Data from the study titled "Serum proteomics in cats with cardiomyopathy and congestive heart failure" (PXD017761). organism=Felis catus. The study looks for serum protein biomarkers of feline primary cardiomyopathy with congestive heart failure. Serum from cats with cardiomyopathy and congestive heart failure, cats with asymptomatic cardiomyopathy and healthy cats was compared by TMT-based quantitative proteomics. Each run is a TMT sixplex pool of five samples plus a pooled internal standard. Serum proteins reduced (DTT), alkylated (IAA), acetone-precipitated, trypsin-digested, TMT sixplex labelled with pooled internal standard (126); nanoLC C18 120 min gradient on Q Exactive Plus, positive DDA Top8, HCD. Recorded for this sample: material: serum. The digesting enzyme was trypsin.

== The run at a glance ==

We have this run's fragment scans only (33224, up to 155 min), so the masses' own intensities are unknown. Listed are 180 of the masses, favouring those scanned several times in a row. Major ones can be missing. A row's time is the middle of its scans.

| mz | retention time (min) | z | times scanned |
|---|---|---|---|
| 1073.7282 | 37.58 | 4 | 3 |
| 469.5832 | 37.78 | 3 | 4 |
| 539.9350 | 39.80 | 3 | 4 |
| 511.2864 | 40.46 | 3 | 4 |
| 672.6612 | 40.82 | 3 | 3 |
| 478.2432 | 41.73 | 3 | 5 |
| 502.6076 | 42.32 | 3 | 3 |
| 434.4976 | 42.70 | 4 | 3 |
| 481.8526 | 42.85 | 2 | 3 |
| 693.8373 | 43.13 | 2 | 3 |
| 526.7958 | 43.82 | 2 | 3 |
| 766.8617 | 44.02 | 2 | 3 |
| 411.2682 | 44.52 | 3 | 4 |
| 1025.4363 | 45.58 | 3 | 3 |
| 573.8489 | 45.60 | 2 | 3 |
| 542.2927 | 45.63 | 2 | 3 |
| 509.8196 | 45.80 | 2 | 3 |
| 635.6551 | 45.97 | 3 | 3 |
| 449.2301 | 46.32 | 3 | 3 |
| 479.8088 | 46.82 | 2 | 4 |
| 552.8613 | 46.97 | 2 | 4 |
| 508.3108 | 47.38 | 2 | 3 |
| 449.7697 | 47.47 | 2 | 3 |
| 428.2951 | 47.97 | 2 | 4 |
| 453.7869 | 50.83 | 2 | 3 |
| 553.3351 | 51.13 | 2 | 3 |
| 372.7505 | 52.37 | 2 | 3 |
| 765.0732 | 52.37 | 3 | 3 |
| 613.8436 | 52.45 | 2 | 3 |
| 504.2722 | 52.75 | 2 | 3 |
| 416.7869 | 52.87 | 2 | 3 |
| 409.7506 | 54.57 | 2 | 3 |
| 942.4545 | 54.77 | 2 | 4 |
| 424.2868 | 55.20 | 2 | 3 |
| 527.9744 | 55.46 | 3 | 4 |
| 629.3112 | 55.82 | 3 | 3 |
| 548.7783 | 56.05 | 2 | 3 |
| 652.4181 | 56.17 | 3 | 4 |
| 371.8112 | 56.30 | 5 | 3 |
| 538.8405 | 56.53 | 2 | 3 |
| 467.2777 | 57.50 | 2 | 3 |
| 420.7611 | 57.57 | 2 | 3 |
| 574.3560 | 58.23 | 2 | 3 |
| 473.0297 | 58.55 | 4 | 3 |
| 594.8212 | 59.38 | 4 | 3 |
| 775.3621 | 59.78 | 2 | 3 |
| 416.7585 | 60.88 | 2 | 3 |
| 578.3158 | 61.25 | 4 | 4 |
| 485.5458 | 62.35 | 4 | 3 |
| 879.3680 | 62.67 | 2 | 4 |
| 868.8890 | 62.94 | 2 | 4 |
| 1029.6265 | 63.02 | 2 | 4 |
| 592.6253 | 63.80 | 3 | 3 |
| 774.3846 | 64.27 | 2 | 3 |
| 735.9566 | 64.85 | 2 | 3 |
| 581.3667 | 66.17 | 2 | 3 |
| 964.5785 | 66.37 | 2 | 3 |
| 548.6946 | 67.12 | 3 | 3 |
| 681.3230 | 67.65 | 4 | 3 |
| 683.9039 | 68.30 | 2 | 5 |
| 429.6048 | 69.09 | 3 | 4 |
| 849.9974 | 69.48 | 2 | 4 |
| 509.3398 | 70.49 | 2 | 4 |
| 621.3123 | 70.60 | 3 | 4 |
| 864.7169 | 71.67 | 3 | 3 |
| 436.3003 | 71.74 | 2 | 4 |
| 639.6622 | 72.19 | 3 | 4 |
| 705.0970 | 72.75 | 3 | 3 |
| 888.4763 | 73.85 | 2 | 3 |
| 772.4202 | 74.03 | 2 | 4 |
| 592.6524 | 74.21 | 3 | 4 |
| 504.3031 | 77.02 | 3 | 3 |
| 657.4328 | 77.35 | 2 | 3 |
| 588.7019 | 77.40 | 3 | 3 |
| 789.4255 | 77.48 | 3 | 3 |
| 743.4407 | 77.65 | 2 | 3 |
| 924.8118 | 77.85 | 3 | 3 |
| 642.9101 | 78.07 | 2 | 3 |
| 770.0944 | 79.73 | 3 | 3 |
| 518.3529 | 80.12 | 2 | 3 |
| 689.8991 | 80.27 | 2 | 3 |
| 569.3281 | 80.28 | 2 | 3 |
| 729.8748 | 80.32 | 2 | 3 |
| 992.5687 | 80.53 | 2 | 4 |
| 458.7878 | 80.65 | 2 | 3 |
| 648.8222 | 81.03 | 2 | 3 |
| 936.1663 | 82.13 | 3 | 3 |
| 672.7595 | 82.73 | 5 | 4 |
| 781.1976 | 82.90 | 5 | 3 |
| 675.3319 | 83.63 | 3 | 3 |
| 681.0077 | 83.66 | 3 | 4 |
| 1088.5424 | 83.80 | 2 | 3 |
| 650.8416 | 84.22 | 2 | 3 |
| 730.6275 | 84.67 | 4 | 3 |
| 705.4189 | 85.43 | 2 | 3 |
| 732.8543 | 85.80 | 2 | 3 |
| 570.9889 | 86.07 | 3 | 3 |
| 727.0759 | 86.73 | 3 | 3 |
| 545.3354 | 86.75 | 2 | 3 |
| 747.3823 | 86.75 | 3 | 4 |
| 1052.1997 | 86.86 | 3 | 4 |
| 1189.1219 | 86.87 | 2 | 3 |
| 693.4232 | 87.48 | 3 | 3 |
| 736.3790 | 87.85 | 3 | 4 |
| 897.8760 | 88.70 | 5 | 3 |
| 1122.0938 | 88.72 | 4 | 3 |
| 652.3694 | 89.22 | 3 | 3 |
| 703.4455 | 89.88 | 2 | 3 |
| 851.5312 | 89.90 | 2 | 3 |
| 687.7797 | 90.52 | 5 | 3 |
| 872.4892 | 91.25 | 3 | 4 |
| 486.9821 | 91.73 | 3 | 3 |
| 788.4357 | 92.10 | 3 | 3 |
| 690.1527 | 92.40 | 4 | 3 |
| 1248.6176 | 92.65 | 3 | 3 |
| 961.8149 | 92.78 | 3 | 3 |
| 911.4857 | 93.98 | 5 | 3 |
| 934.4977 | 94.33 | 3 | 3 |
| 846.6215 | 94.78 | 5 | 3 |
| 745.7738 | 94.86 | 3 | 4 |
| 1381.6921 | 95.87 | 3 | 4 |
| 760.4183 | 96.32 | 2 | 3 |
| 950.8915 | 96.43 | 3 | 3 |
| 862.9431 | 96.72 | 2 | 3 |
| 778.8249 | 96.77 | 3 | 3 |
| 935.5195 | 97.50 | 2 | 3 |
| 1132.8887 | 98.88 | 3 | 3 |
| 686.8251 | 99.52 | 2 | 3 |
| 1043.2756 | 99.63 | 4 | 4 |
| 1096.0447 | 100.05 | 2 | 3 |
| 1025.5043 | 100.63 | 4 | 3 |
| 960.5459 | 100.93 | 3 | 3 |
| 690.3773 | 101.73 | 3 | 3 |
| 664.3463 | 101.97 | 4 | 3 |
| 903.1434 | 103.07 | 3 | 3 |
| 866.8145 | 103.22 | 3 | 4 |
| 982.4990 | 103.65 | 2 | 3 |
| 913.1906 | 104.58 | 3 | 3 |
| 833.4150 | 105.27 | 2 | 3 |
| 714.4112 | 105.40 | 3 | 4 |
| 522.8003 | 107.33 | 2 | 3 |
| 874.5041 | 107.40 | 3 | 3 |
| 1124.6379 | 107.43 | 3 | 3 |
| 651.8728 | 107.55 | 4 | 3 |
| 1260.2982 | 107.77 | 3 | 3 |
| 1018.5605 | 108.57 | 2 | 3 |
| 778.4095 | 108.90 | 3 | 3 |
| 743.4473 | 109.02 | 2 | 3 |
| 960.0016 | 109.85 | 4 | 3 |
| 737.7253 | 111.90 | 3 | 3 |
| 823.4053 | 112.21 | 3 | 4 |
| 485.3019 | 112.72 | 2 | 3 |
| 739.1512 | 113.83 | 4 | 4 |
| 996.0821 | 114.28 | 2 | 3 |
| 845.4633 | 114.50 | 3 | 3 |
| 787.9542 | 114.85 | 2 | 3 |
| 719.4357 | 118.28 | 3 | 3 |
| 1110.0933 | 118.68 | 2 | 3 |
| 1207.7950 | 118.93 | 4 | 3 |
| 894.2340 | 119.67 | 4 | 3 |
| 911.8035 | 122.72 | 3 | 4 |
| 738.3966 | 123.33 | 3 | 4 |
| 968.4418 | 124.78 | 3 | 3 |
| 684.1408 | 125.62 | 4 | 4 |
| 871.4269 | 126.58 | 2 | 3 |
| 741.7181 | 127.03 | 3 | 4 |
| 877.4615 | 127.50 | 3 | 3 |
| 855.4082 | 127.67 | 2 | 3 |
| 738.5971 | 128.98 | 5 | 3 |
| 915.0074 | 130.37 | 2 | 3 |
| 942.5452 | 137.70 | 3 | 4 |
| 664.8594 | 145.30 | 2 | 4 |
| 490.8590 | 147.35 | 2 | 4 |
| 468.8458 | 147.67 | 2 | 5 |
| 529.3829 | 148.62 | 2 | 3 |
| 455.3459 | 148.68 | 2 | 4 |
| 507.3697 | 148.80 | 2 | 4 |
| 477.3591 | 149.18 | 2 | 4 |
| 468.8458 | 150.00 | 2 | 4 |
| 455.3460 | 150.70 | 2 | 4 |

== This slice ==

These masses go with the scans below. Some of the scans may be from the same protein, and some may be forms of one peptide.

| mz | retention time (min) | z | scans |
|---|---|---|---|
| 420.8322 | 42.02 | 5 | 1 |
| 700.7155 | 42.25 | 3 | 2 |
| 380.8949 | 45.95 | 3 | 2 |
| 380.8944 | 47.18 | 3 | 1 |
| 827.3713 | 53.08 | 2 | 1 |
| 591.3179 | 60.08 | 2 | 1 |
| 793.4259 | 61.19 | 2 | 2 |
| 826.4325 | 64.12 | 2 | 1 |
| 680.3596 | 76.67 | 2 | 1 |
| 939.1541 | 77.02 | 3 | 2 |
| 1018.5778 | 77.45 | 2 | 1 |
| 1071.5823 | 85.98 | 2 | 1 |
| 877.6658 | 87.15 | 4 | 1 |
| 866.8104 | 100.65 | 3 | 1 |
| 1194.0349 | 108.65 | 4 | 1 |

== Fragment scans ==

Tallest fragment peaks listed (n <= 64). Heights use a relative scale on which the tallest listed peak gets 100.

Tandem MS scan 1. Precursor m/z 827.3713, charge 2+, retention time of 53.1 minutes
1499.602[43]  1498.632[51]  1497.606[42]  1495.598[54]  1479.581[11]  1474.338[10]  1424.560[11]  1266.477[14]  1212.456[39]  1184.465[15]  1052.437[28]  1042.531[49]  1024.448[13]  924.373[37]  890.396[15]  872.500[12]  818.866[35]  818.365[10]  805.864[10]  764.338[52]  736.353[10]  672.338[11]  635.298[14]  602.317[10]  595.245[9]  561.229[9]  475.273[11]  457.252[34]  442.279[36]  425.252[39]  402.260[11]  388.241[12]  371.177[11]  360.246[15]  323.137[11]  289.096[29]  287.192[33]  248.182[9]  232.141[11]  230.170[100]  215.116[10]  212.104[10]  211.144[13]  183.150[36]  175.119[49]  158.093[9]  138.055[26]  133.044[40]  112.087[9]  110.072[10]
Peaks accounted for: 175.119 -> y1; 232.141 -> y2; 442.279 -> y4; 602.317 -> y5; 890.396 -> y7; 287.192 -> b1; 388.241 -> b2; 475.273 -> b3; 635.298 -> b4; 764.338 -> b5; 924.373 -> b6; 1052.437 -> b7; 1212.456 -> b8; 158.093 -> y1-NH3; 215.116 -> y2-NH3; 425.252 -> y4-NH3; 457.252 -> b3-H2O; 360.246 -> a2; 736.353 -> a5; 1184.465 -> a8; 818.365 -> precursor-H2O++; 818.866 -> precursor-NH3++; 183.150 -> int(PL-CO); 211.144 -> int(PL); 289.096 -> int(C(+57.02)Q); 371.177 -> int(C(+57.02)PL); 112.087 -> immonium R-NH3; 133.044 -> immonium C(cam); 230.170 -> tag ion
Sequence: (+229.16)-GTSC(+57.02)EC(+57.02)QC(+57.02)PLGR - very high

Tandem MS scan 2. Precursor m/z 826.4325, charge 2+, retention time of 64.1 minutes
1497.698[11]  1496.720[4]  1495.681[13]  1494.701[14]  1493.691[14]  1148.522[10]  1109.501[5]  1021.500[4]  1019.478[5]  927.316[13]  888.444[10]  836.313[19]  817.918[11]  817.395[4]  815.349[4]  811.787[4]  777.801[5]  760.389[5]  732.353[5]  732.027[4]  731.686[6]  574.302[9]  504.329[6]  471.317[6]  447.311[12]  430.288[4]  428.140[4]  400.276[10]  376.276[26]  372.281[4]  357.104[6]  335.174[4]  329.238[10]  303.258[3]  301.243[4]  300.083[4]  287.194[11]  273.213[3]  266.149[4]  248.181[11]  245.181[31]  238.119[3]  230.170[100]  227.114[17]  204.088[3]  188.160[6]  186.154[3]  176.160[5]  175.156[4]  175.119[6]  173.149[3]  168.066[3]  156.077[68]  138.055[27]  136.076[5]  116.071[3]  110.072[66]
Peaks accounted for: 376.276 -> y1; 504.329 -> y2; 1021.500 -> y6; 287.194 -> b1; 400.276 -> b2; 471.317 -> b3; 760.389 -> b5; 888.444 -> b6; 1019.478 -> b7; 1148.522 -> b8; 372.281 -> a2; 817.918 -> precursor-NH3++; 230.170 -> tag ion
Sequence: (+229.16)-GLAC(+57.02)EQMEQK(+229.16) - very high

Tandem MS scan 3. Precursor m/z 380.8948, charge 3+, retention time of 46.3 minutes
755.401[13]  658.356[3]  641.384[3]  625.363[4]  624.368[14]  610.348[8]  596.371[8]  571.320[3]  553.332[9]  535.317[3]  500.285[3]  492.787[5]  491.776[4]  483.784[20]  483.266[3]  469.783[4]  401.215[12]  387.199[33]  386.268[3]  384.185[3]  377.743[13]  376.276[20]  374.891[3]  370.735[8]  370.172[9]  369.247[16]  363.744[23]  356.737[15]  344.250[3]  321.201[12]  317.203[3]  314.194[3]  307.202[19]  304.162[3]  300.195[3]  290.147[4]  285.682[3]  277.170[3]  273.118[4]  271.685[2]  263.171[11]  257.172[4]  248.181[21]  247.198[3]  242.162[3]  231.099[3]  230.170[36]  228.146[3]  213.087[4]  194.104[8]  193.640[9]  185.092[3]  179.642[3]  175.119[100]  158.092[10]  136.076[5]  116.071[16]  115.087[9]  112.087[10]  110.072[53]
Peaks accounted for: 175.119 -> y1; 290.147 -> y2; 387.199 -> y3; 194.104 -> y3++; 500.285 -> y4; 571.320 -> y5; 755.401 -> y7; 386.268 -> b1; 193.640 -> b1++; 285.682 -> b3++; 321.201 -> b4++; 377.743 -> b5++; 483.784 -> b7++; 158.092 -> y1-NH3; 273.118 -> y2-NH3; 370.172 -> y3-NH3; 553.332 -> b3-NH3; 277.170 -> b3-NH3++; 624.368 -> b4-NH3; 374.891 -> precursor-H2O+++; 185.092 -> int(SP); 213.087 -> int(PD); 112.087 -> immonium R-NH3; 230.170 -> tag ion
Sequence: (+229.16)-RSPALPDR - moderate

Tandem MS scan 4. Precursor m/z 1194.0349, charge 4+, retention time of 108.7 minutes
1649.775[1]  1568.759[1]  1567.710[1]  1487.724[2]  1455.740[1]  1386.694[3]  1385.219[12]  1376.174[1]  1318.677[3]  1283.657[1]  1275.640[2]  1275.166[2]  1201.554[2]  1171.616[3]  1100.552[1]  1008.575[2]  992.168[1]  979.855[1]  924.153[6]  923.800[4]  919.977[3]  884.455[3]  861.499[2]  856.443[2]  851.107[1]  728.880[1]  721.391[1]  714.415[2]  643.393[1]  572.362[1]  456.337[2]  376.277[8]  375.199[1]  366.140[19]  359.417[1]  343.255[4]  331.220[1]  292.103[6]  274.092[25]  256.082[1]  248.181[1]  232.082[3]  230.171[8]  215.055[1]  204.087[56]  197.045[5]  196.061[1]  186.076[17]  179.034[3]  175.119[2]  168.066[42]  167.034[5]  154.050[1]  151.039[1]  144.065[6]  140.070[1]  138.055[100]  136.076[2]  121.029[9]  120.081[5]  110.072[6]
Peaks accounted for: 376.277 -> y1; 721.391 -> y4; 884.455 -> y5; 331.220 -> b1; 572.362 -> b3; 643.393 -> b4; 861.499 -> b6; 1008.575 -> b7; 1171.616 -> b8; 1455.740 -> b10; 138.055 -> oxonium HexNAc fragment; 144.065 -> oxonium HexNAc fragment; 168.066 -> oxonium HexNAc-2H2O; 186.076 -> oxonium HexNAc-H2O; 204.087 -> oxonium HexNAc; 274.092 -> oxonium NeuAc-H2O; 292.103 -> oxonium NeuAc; 366.140 -> oxonium HexHexNAc; 923.800 -> Y1+++; 1283.657 -> Y0++; 1385.219 -> Y1++; 110.072 -> immonium H; 120.081 -> immonium F; 136.076 -> immonium Y; 230.171 -> tag ion
Sequence: (+229.16)-TIQAAFFYFHIN(+2204.77)YTEDK(+229.16) isolated at M+2 - high

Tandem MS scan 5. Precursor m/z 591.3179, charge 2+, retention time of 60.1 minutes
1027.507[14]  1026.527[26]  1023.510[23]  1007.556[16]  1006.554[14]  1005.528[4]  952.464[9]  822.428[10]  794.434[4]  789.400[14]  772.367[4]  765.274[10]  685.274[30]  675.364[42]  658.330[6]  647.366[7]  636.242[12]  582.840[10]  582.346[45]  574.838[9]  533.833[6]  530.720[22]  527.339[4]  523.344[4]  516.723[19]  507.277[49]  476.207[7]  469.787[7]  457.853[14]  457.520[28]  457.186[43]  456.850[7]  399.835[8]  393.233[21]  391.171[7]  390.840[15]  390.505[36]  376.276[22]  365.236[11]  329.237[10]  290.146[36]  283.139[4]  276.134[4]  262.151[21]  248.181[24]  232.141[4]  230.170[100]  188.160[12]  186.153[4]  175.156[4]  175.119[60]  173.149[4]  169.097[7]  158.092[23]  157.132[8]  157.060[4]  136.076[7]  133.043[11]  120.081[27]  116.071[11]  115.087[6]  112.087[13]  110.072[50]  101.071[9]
Peaks accounted for: 175.119 -> y1; 232.141 -> y2; 789.400 -> y7; 393.233 -> b1; 507.277 -> b2; 675.364 -> b4; 822.428 -> b5; 158.092 -> y1-NH3; 772.367 -> y7-NH3; 365.236 -> a1; 794.434 -> a5; 283.139 -> int(NPA); 101.071 -> immonium Q; 112.087 -> immonium R-NH3; 120.081 -> immonium F; 136.076 -> immonium Y; 230.170 -> tag ion
Sequence: (+229.16)-YNPAFQGR - very high

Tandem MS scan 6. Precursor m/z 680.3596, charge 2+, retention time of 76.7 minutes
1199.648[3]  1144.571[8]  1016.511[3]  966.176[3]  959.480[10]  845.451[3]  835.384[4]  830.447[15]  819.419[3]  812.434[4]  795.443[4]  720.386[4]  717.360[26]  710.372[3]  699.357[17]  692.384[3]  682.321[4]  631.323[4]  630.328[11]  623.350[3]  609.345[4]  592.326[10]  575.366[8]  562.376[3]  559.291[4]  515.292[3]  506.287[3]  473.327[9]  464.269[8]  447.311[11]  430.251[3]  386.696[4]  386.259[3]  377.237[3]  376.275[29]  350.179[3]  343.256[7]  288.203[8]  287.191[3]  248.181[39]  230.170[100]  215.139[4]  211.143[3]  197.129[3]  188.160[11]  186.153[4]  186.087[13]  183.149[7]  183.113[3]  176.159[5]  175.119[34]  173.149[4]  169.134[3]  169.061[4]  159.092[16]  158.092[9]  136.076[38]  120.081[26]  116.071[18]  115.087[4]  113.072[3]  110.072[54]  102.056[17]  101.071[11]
Peaks accounted for: 116.071 -> y1; 215.139 -> y2; 430.251 -> b2; 559.291 -> b3; 630.328 -> b4; 717.360 -> b5; 830.447 -> b6; 959.480 -> b7; 1016.511 -> b8; 1144.571 -> b9; 197.129 -> y2-H2O; 699.357 -> b5-H2O; 812.434 -> b6-H2O; 101.071 -> immonium Q; 102.056 -> immonium E; 230.170 -> tag ion
Sequence: (+229.16)-AEEASLEGQVP isolated at M+1 - very high

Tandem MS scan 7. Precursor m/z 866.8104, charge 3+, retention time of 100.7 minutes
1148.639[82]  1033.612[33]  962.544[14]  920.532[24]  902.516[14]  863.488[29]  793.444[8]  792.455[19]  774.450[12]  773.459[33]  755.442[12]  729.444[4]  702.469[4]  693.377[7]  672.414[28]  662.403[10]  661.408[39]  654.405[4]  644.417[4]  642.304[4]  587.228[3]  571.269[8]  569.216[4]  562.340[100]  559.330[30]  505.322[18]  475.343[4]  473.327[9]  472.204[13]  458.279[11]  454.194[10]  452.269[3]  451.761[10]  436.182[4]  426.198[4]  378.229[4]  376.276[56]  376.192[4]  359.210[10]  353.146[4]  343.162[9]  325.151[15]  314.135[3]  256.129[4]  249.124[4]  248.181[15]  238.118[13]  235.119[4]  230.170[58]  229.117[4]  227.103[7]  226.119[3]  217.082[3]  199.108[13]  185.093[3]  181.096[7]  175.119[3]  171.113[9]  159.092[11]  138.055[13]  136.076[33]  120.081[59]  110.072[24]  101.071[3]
Peaks accounted for: 376.276 -> y1; 505.322 -> y2; 562.340 -> y3; 661.408 -> y4; 792.455 -> y5; 863.488 -> y6; 962.544 -> y7; 359.210 -> b1; 458.279 -> b2; 559.330 -> b3; 672.414 -> b4; 773.459 -> b5; 920.532 -> b6; 1033.612 -> b7; 1148.639 -> b8; 654.405 -> b4-H2O; 755.442 -> b5-H2O; 902.516 -> b6-H2O; 644.417 -> a4; 171.113 -> int(VA); 217.082 -> int(SE); 229.117 -> int(ID); 249.124 -> int(TF); 120.081 -> immonium F; 230.170 -> tag ion
Sequence: (+229.16)-EVTITFIDP(+15.99)TGSEVAMVGEK(+229.16) isolated at M+1 - high

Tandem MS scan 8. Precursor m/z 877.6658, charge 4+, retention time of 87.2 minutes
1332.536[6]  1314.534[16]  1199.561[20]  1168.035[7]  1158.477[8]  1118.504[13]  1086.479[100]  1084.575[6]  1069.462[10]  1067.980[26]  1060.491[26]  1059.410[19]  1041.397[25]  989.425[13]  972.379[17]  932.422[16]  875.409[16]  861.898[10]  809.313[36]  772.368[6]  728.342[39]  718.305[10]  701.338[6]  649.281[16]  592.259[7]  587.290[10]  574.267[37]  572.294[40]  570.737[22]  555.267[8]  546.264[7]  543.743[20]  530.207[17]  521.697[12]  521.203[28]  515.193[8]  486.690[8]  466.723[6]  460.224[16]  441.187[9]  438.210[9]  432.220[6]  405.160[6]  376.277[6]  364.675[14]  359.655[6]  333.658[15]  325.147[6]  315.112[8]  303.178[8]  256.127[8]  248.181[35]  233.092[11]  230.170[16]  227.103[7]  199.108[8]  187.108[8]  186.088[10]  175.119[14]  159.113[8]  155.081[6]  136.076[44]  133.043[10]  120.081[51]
Peaks accounted for: no ion series assigned
Sequence: unassigned
A peptide near this m/z would explain some peaks: (+229.16)-DSC(+57.02)GC(+57.02)YSVSSVLPGC(+57.02)AEPWNR (3+, m/z 877.39): 175.119 -> y1; 572.294 -> y4; 592.259 -> b3; 649.281 -> b4; 701.338 -> y5; 809.313 -> b5; 972.379 -> b6; 989.425 -> y8; 1059.410 -> b7; 1086.479 -> y9; 1158.477 -> b8; 1199.561 -> y10; 1332.536 -> b10

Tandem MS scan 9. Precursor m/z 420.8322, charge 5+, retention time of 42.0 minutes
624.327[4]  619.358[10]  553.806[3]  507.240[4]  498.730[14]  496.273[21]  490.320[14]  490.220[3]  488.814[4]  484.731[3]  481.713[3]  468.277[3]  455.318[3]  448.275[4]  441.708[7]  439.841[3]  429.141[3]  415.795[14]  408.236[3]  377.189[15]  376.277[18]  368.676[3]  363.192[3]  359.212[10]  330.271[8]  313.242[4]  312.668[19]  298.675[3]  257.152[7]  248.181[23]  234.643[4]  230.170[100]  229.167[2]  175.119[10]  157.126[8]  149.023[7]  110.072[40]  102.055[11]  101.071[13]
Peaks accounted for: 376.277 -> y1; 490.320 -> y2; 619.358 -> y3; 488.814 -> y4++; 359.212 -> b1; 496.273 -> b2; 624.327 -> b3; 312.668 -> b3++; 377.189 -> b4++; 441.708 -> b5++; 498.730 -> b6++; 368.676 -> b4-NH3++; 490.220 -> b6-NH3++; 468.277 -> a2; 101.071 -> immonium Q; 102.055 -> immonium E; 110.072 -> immonium H; 230.170 -> tag ion
Sequence: (+229.16)-EHQEENQK(+229.16)ENK(+229.16) - very high

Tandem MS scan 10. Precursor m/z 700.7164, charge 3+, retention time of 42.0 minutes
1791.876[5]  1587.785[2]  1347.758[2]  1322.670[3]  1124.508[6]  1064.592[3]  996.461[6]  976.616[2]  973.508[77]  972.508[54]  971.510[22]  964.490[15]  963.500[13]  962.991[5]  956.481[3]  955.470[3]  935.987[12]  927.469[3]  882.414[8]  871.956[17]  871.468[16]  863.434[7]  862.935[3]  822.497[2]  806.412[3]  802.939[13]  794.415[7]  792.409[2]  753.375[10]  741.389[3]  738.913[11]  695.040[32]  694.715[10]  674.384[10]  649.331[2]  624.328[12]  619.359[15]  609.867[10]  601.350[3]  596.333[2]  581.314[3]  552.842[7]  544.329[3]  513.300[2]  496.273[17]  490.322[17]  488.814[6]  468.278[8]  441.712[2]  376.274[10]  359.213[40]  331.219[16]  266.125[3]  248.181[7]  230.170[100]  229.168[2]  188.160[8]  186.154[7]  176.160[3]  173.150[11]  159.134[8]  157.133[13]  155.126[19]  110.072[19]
Same neutral mass as scan 9, in a different charge state and at about the same time. The peaks in common include scan 9's b1, b2, b3, b5++, y1, y2, y3 and y4++.
Peaks accounted for: 376.274 -> y1; 490.322 -> y2; 619.359 -> y3; 976.616 -> y4; 488.814 -> y4++; 552.842 -> y5++; 609.867 -> y6++; 1347.758 -> y7; 674.384 -> y7++; 738.913 -> y8++; 802.939 -> y9++; 871.468 -> y10++; 581.314 -> y10+++; 359.213 -> b1; 496.273 -> b2; 624.328 -> b3; 753.375 -> b4; 882.414 -> b5; 441.712 -> b5++; 996.461 -> b6; 1124.508 -> b7; 741.389 -> b8++; 862.935 -> b10++; 601.350 -> y3-H2O; 544.329 -> y5-NH3++; 794.415 -> y9-NH3++; 331.219 -> a1; 468.278 -> a2; 596.333 -> a3; 694.715 -> precursor-H2O+++; 695.040 -> precursor-NH3+++; 266.125 -> int(HQ); 110.072 -> immonium H; 230.170 -> tag ion
Sequence: (+229.16)-EHQEENQK(+229.16)ENK(+229.16) - very high

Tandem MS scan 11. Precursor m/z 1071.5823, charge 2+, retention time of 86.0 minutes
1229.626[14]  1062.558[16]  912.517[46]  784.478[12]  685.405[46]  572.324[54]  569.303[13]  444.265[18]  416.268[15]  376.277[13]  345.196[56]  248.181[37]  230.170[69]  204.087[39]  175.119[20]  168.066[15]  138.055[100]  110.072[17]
Peaks accounted for: no ion series assigned
Sequence: no peptide assigned

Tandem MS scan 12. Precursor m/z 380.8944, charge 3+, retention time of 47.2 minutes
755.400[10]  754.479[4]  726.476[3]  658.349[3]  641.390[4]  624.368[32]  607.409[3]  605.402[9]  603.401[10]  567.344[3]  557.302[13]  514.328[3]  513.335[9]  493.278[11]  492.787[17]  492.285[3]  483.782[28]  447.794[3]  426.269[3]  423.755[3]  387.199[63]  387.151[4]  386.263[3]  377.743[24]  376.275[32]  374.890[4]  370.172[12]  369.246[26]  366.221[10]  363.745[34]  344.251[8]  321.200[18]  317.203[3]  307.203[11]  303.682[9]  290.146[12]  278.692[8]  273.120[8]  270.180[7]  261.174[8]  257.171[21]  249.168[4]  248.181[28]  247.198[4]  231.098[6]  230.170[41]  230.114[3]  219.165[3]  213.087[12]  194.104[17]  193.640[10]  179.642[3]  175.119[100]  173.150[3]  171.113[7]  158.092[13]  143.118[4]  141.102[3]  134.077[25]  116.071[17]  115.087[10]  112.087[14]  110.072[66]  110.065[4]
Peaks accounted for: 175.119 -> y1; 290.146 -> y2; 387.199 -> y3; 194.104 -> y3++; 755.400 -> y7; 193.640 -> b1++; 641.390 -> b4; 321.200 -> b4++; 754.479 -> b5; 377.743 -> b5++; 426.269 -> b6++; 483.782 -> b7++; 158.092 -> y1-NH3; 273.120 -> y2-NH3; 370.172 -> y3-NH3; 624.368 -> b4-NH3; 374.890 -> precursor-H2O+++; 213.087 -> int(PD); 112.087 -> immonium R-NH3; 230.170 -> tag ion
Sequence: (+229.16)-RSPALPDR - moderate

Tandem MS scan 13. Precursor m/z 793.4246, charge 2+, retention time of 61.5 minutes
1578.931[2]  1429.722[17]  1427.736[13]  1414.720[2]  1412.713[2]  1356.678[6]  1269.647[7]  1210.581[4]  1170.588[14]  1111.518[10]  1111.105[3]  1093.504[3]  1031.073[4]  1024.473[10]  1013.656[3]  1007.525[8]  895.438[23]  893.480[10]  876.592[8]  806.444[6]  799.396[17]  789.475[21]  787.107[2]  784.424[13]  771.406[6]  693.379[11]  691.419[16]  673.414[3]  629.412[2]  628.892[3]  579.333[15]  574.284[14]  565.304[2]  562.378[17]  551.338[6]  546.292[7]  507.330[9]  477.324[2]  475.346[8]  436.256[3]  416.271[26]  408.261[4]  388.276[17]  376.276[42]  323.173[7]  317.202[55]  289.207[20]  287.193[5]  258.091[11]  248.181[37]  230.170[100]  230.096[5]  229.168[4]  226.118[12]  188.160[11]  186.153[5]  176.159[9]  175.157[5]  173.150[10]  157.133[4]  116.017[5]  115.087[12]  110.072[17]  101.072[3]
Peaks accounted for: 376.276 -> y1; 475.346 -> y2; 562.378 -> y3; 691.419 -> y4; 806.444 -> y5; 893.480 -> y6; 1007.525 -> y7; 1170.588 -> y8; 1269.647 -> y9; 317.202 -> b1; 416.271 -> b2; 579.333 -> b3; 693.379 -> b4; 895.438 -> b6; 1024.473 -> b7; 1111.518 -> b8; 1210.581 -> b9; 673.414 -> y4-H2O; 1093.504 -> b8-H2O; 289.207 -> a1; 388.276 -> a2; 551.338 -> a3; 784.424 -> precursor-H2O++; 230.170 -> tag ion
Sequence: (+229.16)-SVYNSDESVK(+229.16) - high

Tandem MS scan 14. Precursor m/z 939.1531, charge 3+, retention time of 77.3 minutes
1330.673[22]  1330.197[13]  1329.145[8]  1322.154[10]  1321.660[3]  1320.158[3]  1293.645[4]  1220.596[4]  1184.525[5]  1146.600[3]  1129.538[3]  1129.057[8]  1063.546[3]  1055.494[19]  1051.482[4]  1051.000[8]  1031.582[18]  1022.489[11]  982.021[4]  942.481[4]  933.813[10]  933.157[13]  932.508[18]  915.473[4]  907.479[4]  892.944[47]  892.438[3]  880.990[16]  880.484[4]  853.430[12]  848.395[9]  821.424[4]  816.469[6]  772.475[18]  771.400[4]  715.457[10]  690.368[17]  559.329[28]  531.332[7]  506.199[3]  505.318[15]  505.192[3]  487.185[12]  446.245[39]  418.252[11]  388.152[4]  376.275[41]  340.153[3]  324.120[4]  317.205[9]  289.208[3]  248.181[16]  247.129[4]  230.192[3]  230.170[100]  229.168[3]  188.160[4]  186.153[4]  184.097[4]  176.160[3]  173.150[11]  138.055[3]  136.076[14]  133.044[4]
Peaks accounted for: 376.275 -> y1; 505.318 -> y2; 715.457 -> y4; 772.475 -> y5; 932.508 -> y6; 1031.582 -> y7; 1146.600 -> y8; 816.469 -> y10++; 880.990 -> y11++; 982.021 -> y13++; 1063.546 -> y14++; 1129.057 -> y15++; 317.205 -> b1; 446.245 -> b2; 559.329 -> b3; 690.368 -> b4; 853.430 -> b5; 1055.494 -> b7; 1184.525 -> b8; 771.400 -> b9++; 892.944 -> b11++; 942.481 -> b12++; 1022.489 -> b13++; 1051.000 -> b14++; 1220.596 -> b17++; 915.473 -> y6-NH3; 289.208 -> a1; 418.252 -> a2; 531.332 -> a3; 933.157 -> precursor-H2O+++; 133.044 -> immonium C(cam); 136.076 -> immonium Y; 230.170 -> tag ion
Sequence: (+229.16)-SEIMYSDEK(+229.16)QDVC(+57.02)GPLEK(+229.16) - very high

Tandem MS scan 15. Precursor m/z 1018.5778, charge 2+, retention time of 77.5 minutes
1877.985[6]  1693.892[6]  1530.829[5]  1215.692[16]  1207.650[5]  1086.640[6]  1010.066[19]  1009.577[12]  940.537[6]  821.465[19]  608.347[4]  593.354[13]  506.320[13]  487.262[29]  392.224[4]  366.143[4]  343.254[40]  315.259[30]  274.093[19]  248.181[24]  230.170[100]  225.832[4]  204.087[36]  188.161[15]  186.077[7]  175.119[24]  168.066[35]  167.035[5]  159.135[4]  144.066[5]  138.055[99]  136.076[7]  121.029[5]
Peaks accounted for: 175.119 -> y1; 487.262 -> y4; 1086.640 -> y7; 1215.692 -> y8; 608.347 -> y8++; 1530.829 -> y11; 1693.892 -> y12; 343.254 -> b1; 506.320 -> b2; 593.354 -> b3; 821.465 -> b5; 315.259 -> a1; 1009.577 -> precursor-H2O++; 1010.066 -> precursor-NH3++; 136.076 -> immonium Y; 230.170 -> tag ion
Sequence: (+229.16)-IYSLDEELK(+229.16)PSQR - very high

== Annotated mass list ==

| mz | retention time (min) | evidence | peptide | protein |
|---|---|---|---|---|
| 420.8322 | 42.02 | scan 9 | (+229.16)-EHQEENQK(+229.16)ENK(+229.16) | ORM1 |
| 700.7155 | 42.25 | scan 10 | (+229.16)-EHQEENQK(+229.16)ENK(+229.16) | ORM1 |
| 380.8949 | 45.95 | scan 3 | (+229.16)-RSPALPDR (uncertain) | - |
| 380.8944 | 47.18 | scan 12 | (+229.16)-RSPALPDR (uncertain) | - |
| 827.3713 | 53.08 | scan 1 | (+229.16)-GTSC(+57.02)EC(+57.02)QC(+57.02)PLGR | C8A |
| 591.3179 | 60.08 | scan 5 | (+229.16)-YNPAFQGR | IgH variable region (A0A291NGZ3) |
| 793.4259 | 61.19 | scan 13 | (+229.16)-SVYNSDESVK(+229.16) | Anaphylatoxin-like domain-containing protein (A0ABI7X0R5) |
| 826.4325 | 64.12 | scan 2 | (+229.16)-GLAC(+57.02)EQMEQK(+229.16) | C8A |
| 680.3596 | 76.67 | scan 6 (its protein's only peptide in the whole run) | (+229.16)-AEEASLEGQVP isolated at M+1 | PROC (rests on one peptide) |
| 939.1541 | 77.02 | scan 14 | (+229.16)-SEIMYSDEK(+229.16)QDVC(+57.02)GPLEK(+229.16) | ORM1 |
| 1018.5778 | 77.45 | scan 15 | (+229.16)-IYSLDEELK(+229.16)PSQR | Anaphylatoxin-like domain-containing protein (A0ABI7X0R5) |
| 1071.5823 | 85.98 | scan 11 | unlabelled | - |
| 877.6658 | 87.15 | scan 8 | unlabelled | - |
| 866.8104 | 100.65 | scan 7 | (+229.16)-EVTITFIDP(+15.99)TGSEVAMVGEK(+229.16) isolated at M+1 | Anaphylatoxin-like domain-containing protein (A0ABI7X0R5) |
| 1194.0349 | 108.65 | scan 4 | (+229.16)-TIQAAFFYFHIN(+2204.77)YTEDK(+229.16) isolated at M+2 | ORM1 |

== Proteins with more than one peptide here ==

- Scans 1 and 2: 2 peptides of MACPF domain-containing protein (C8A, A0ABI8A625). These scans cover residues 518-529 and 531-540 of its 590 residues.
- Scans 4, 9, 10 and 14: 3 peptides of Alpha-1-acid glycoprotein (ORM1, A0ABI7WZE4). These scans cover residues 61-77 and 171-199 of its 201 residues.
- Scans 7, 13 and 15: 3 peptides of Anaphylatoxin-like domain-containing protein (A0ABI7X0R5). These scans cover residues 169-178 and 181-213 of its 336 residues.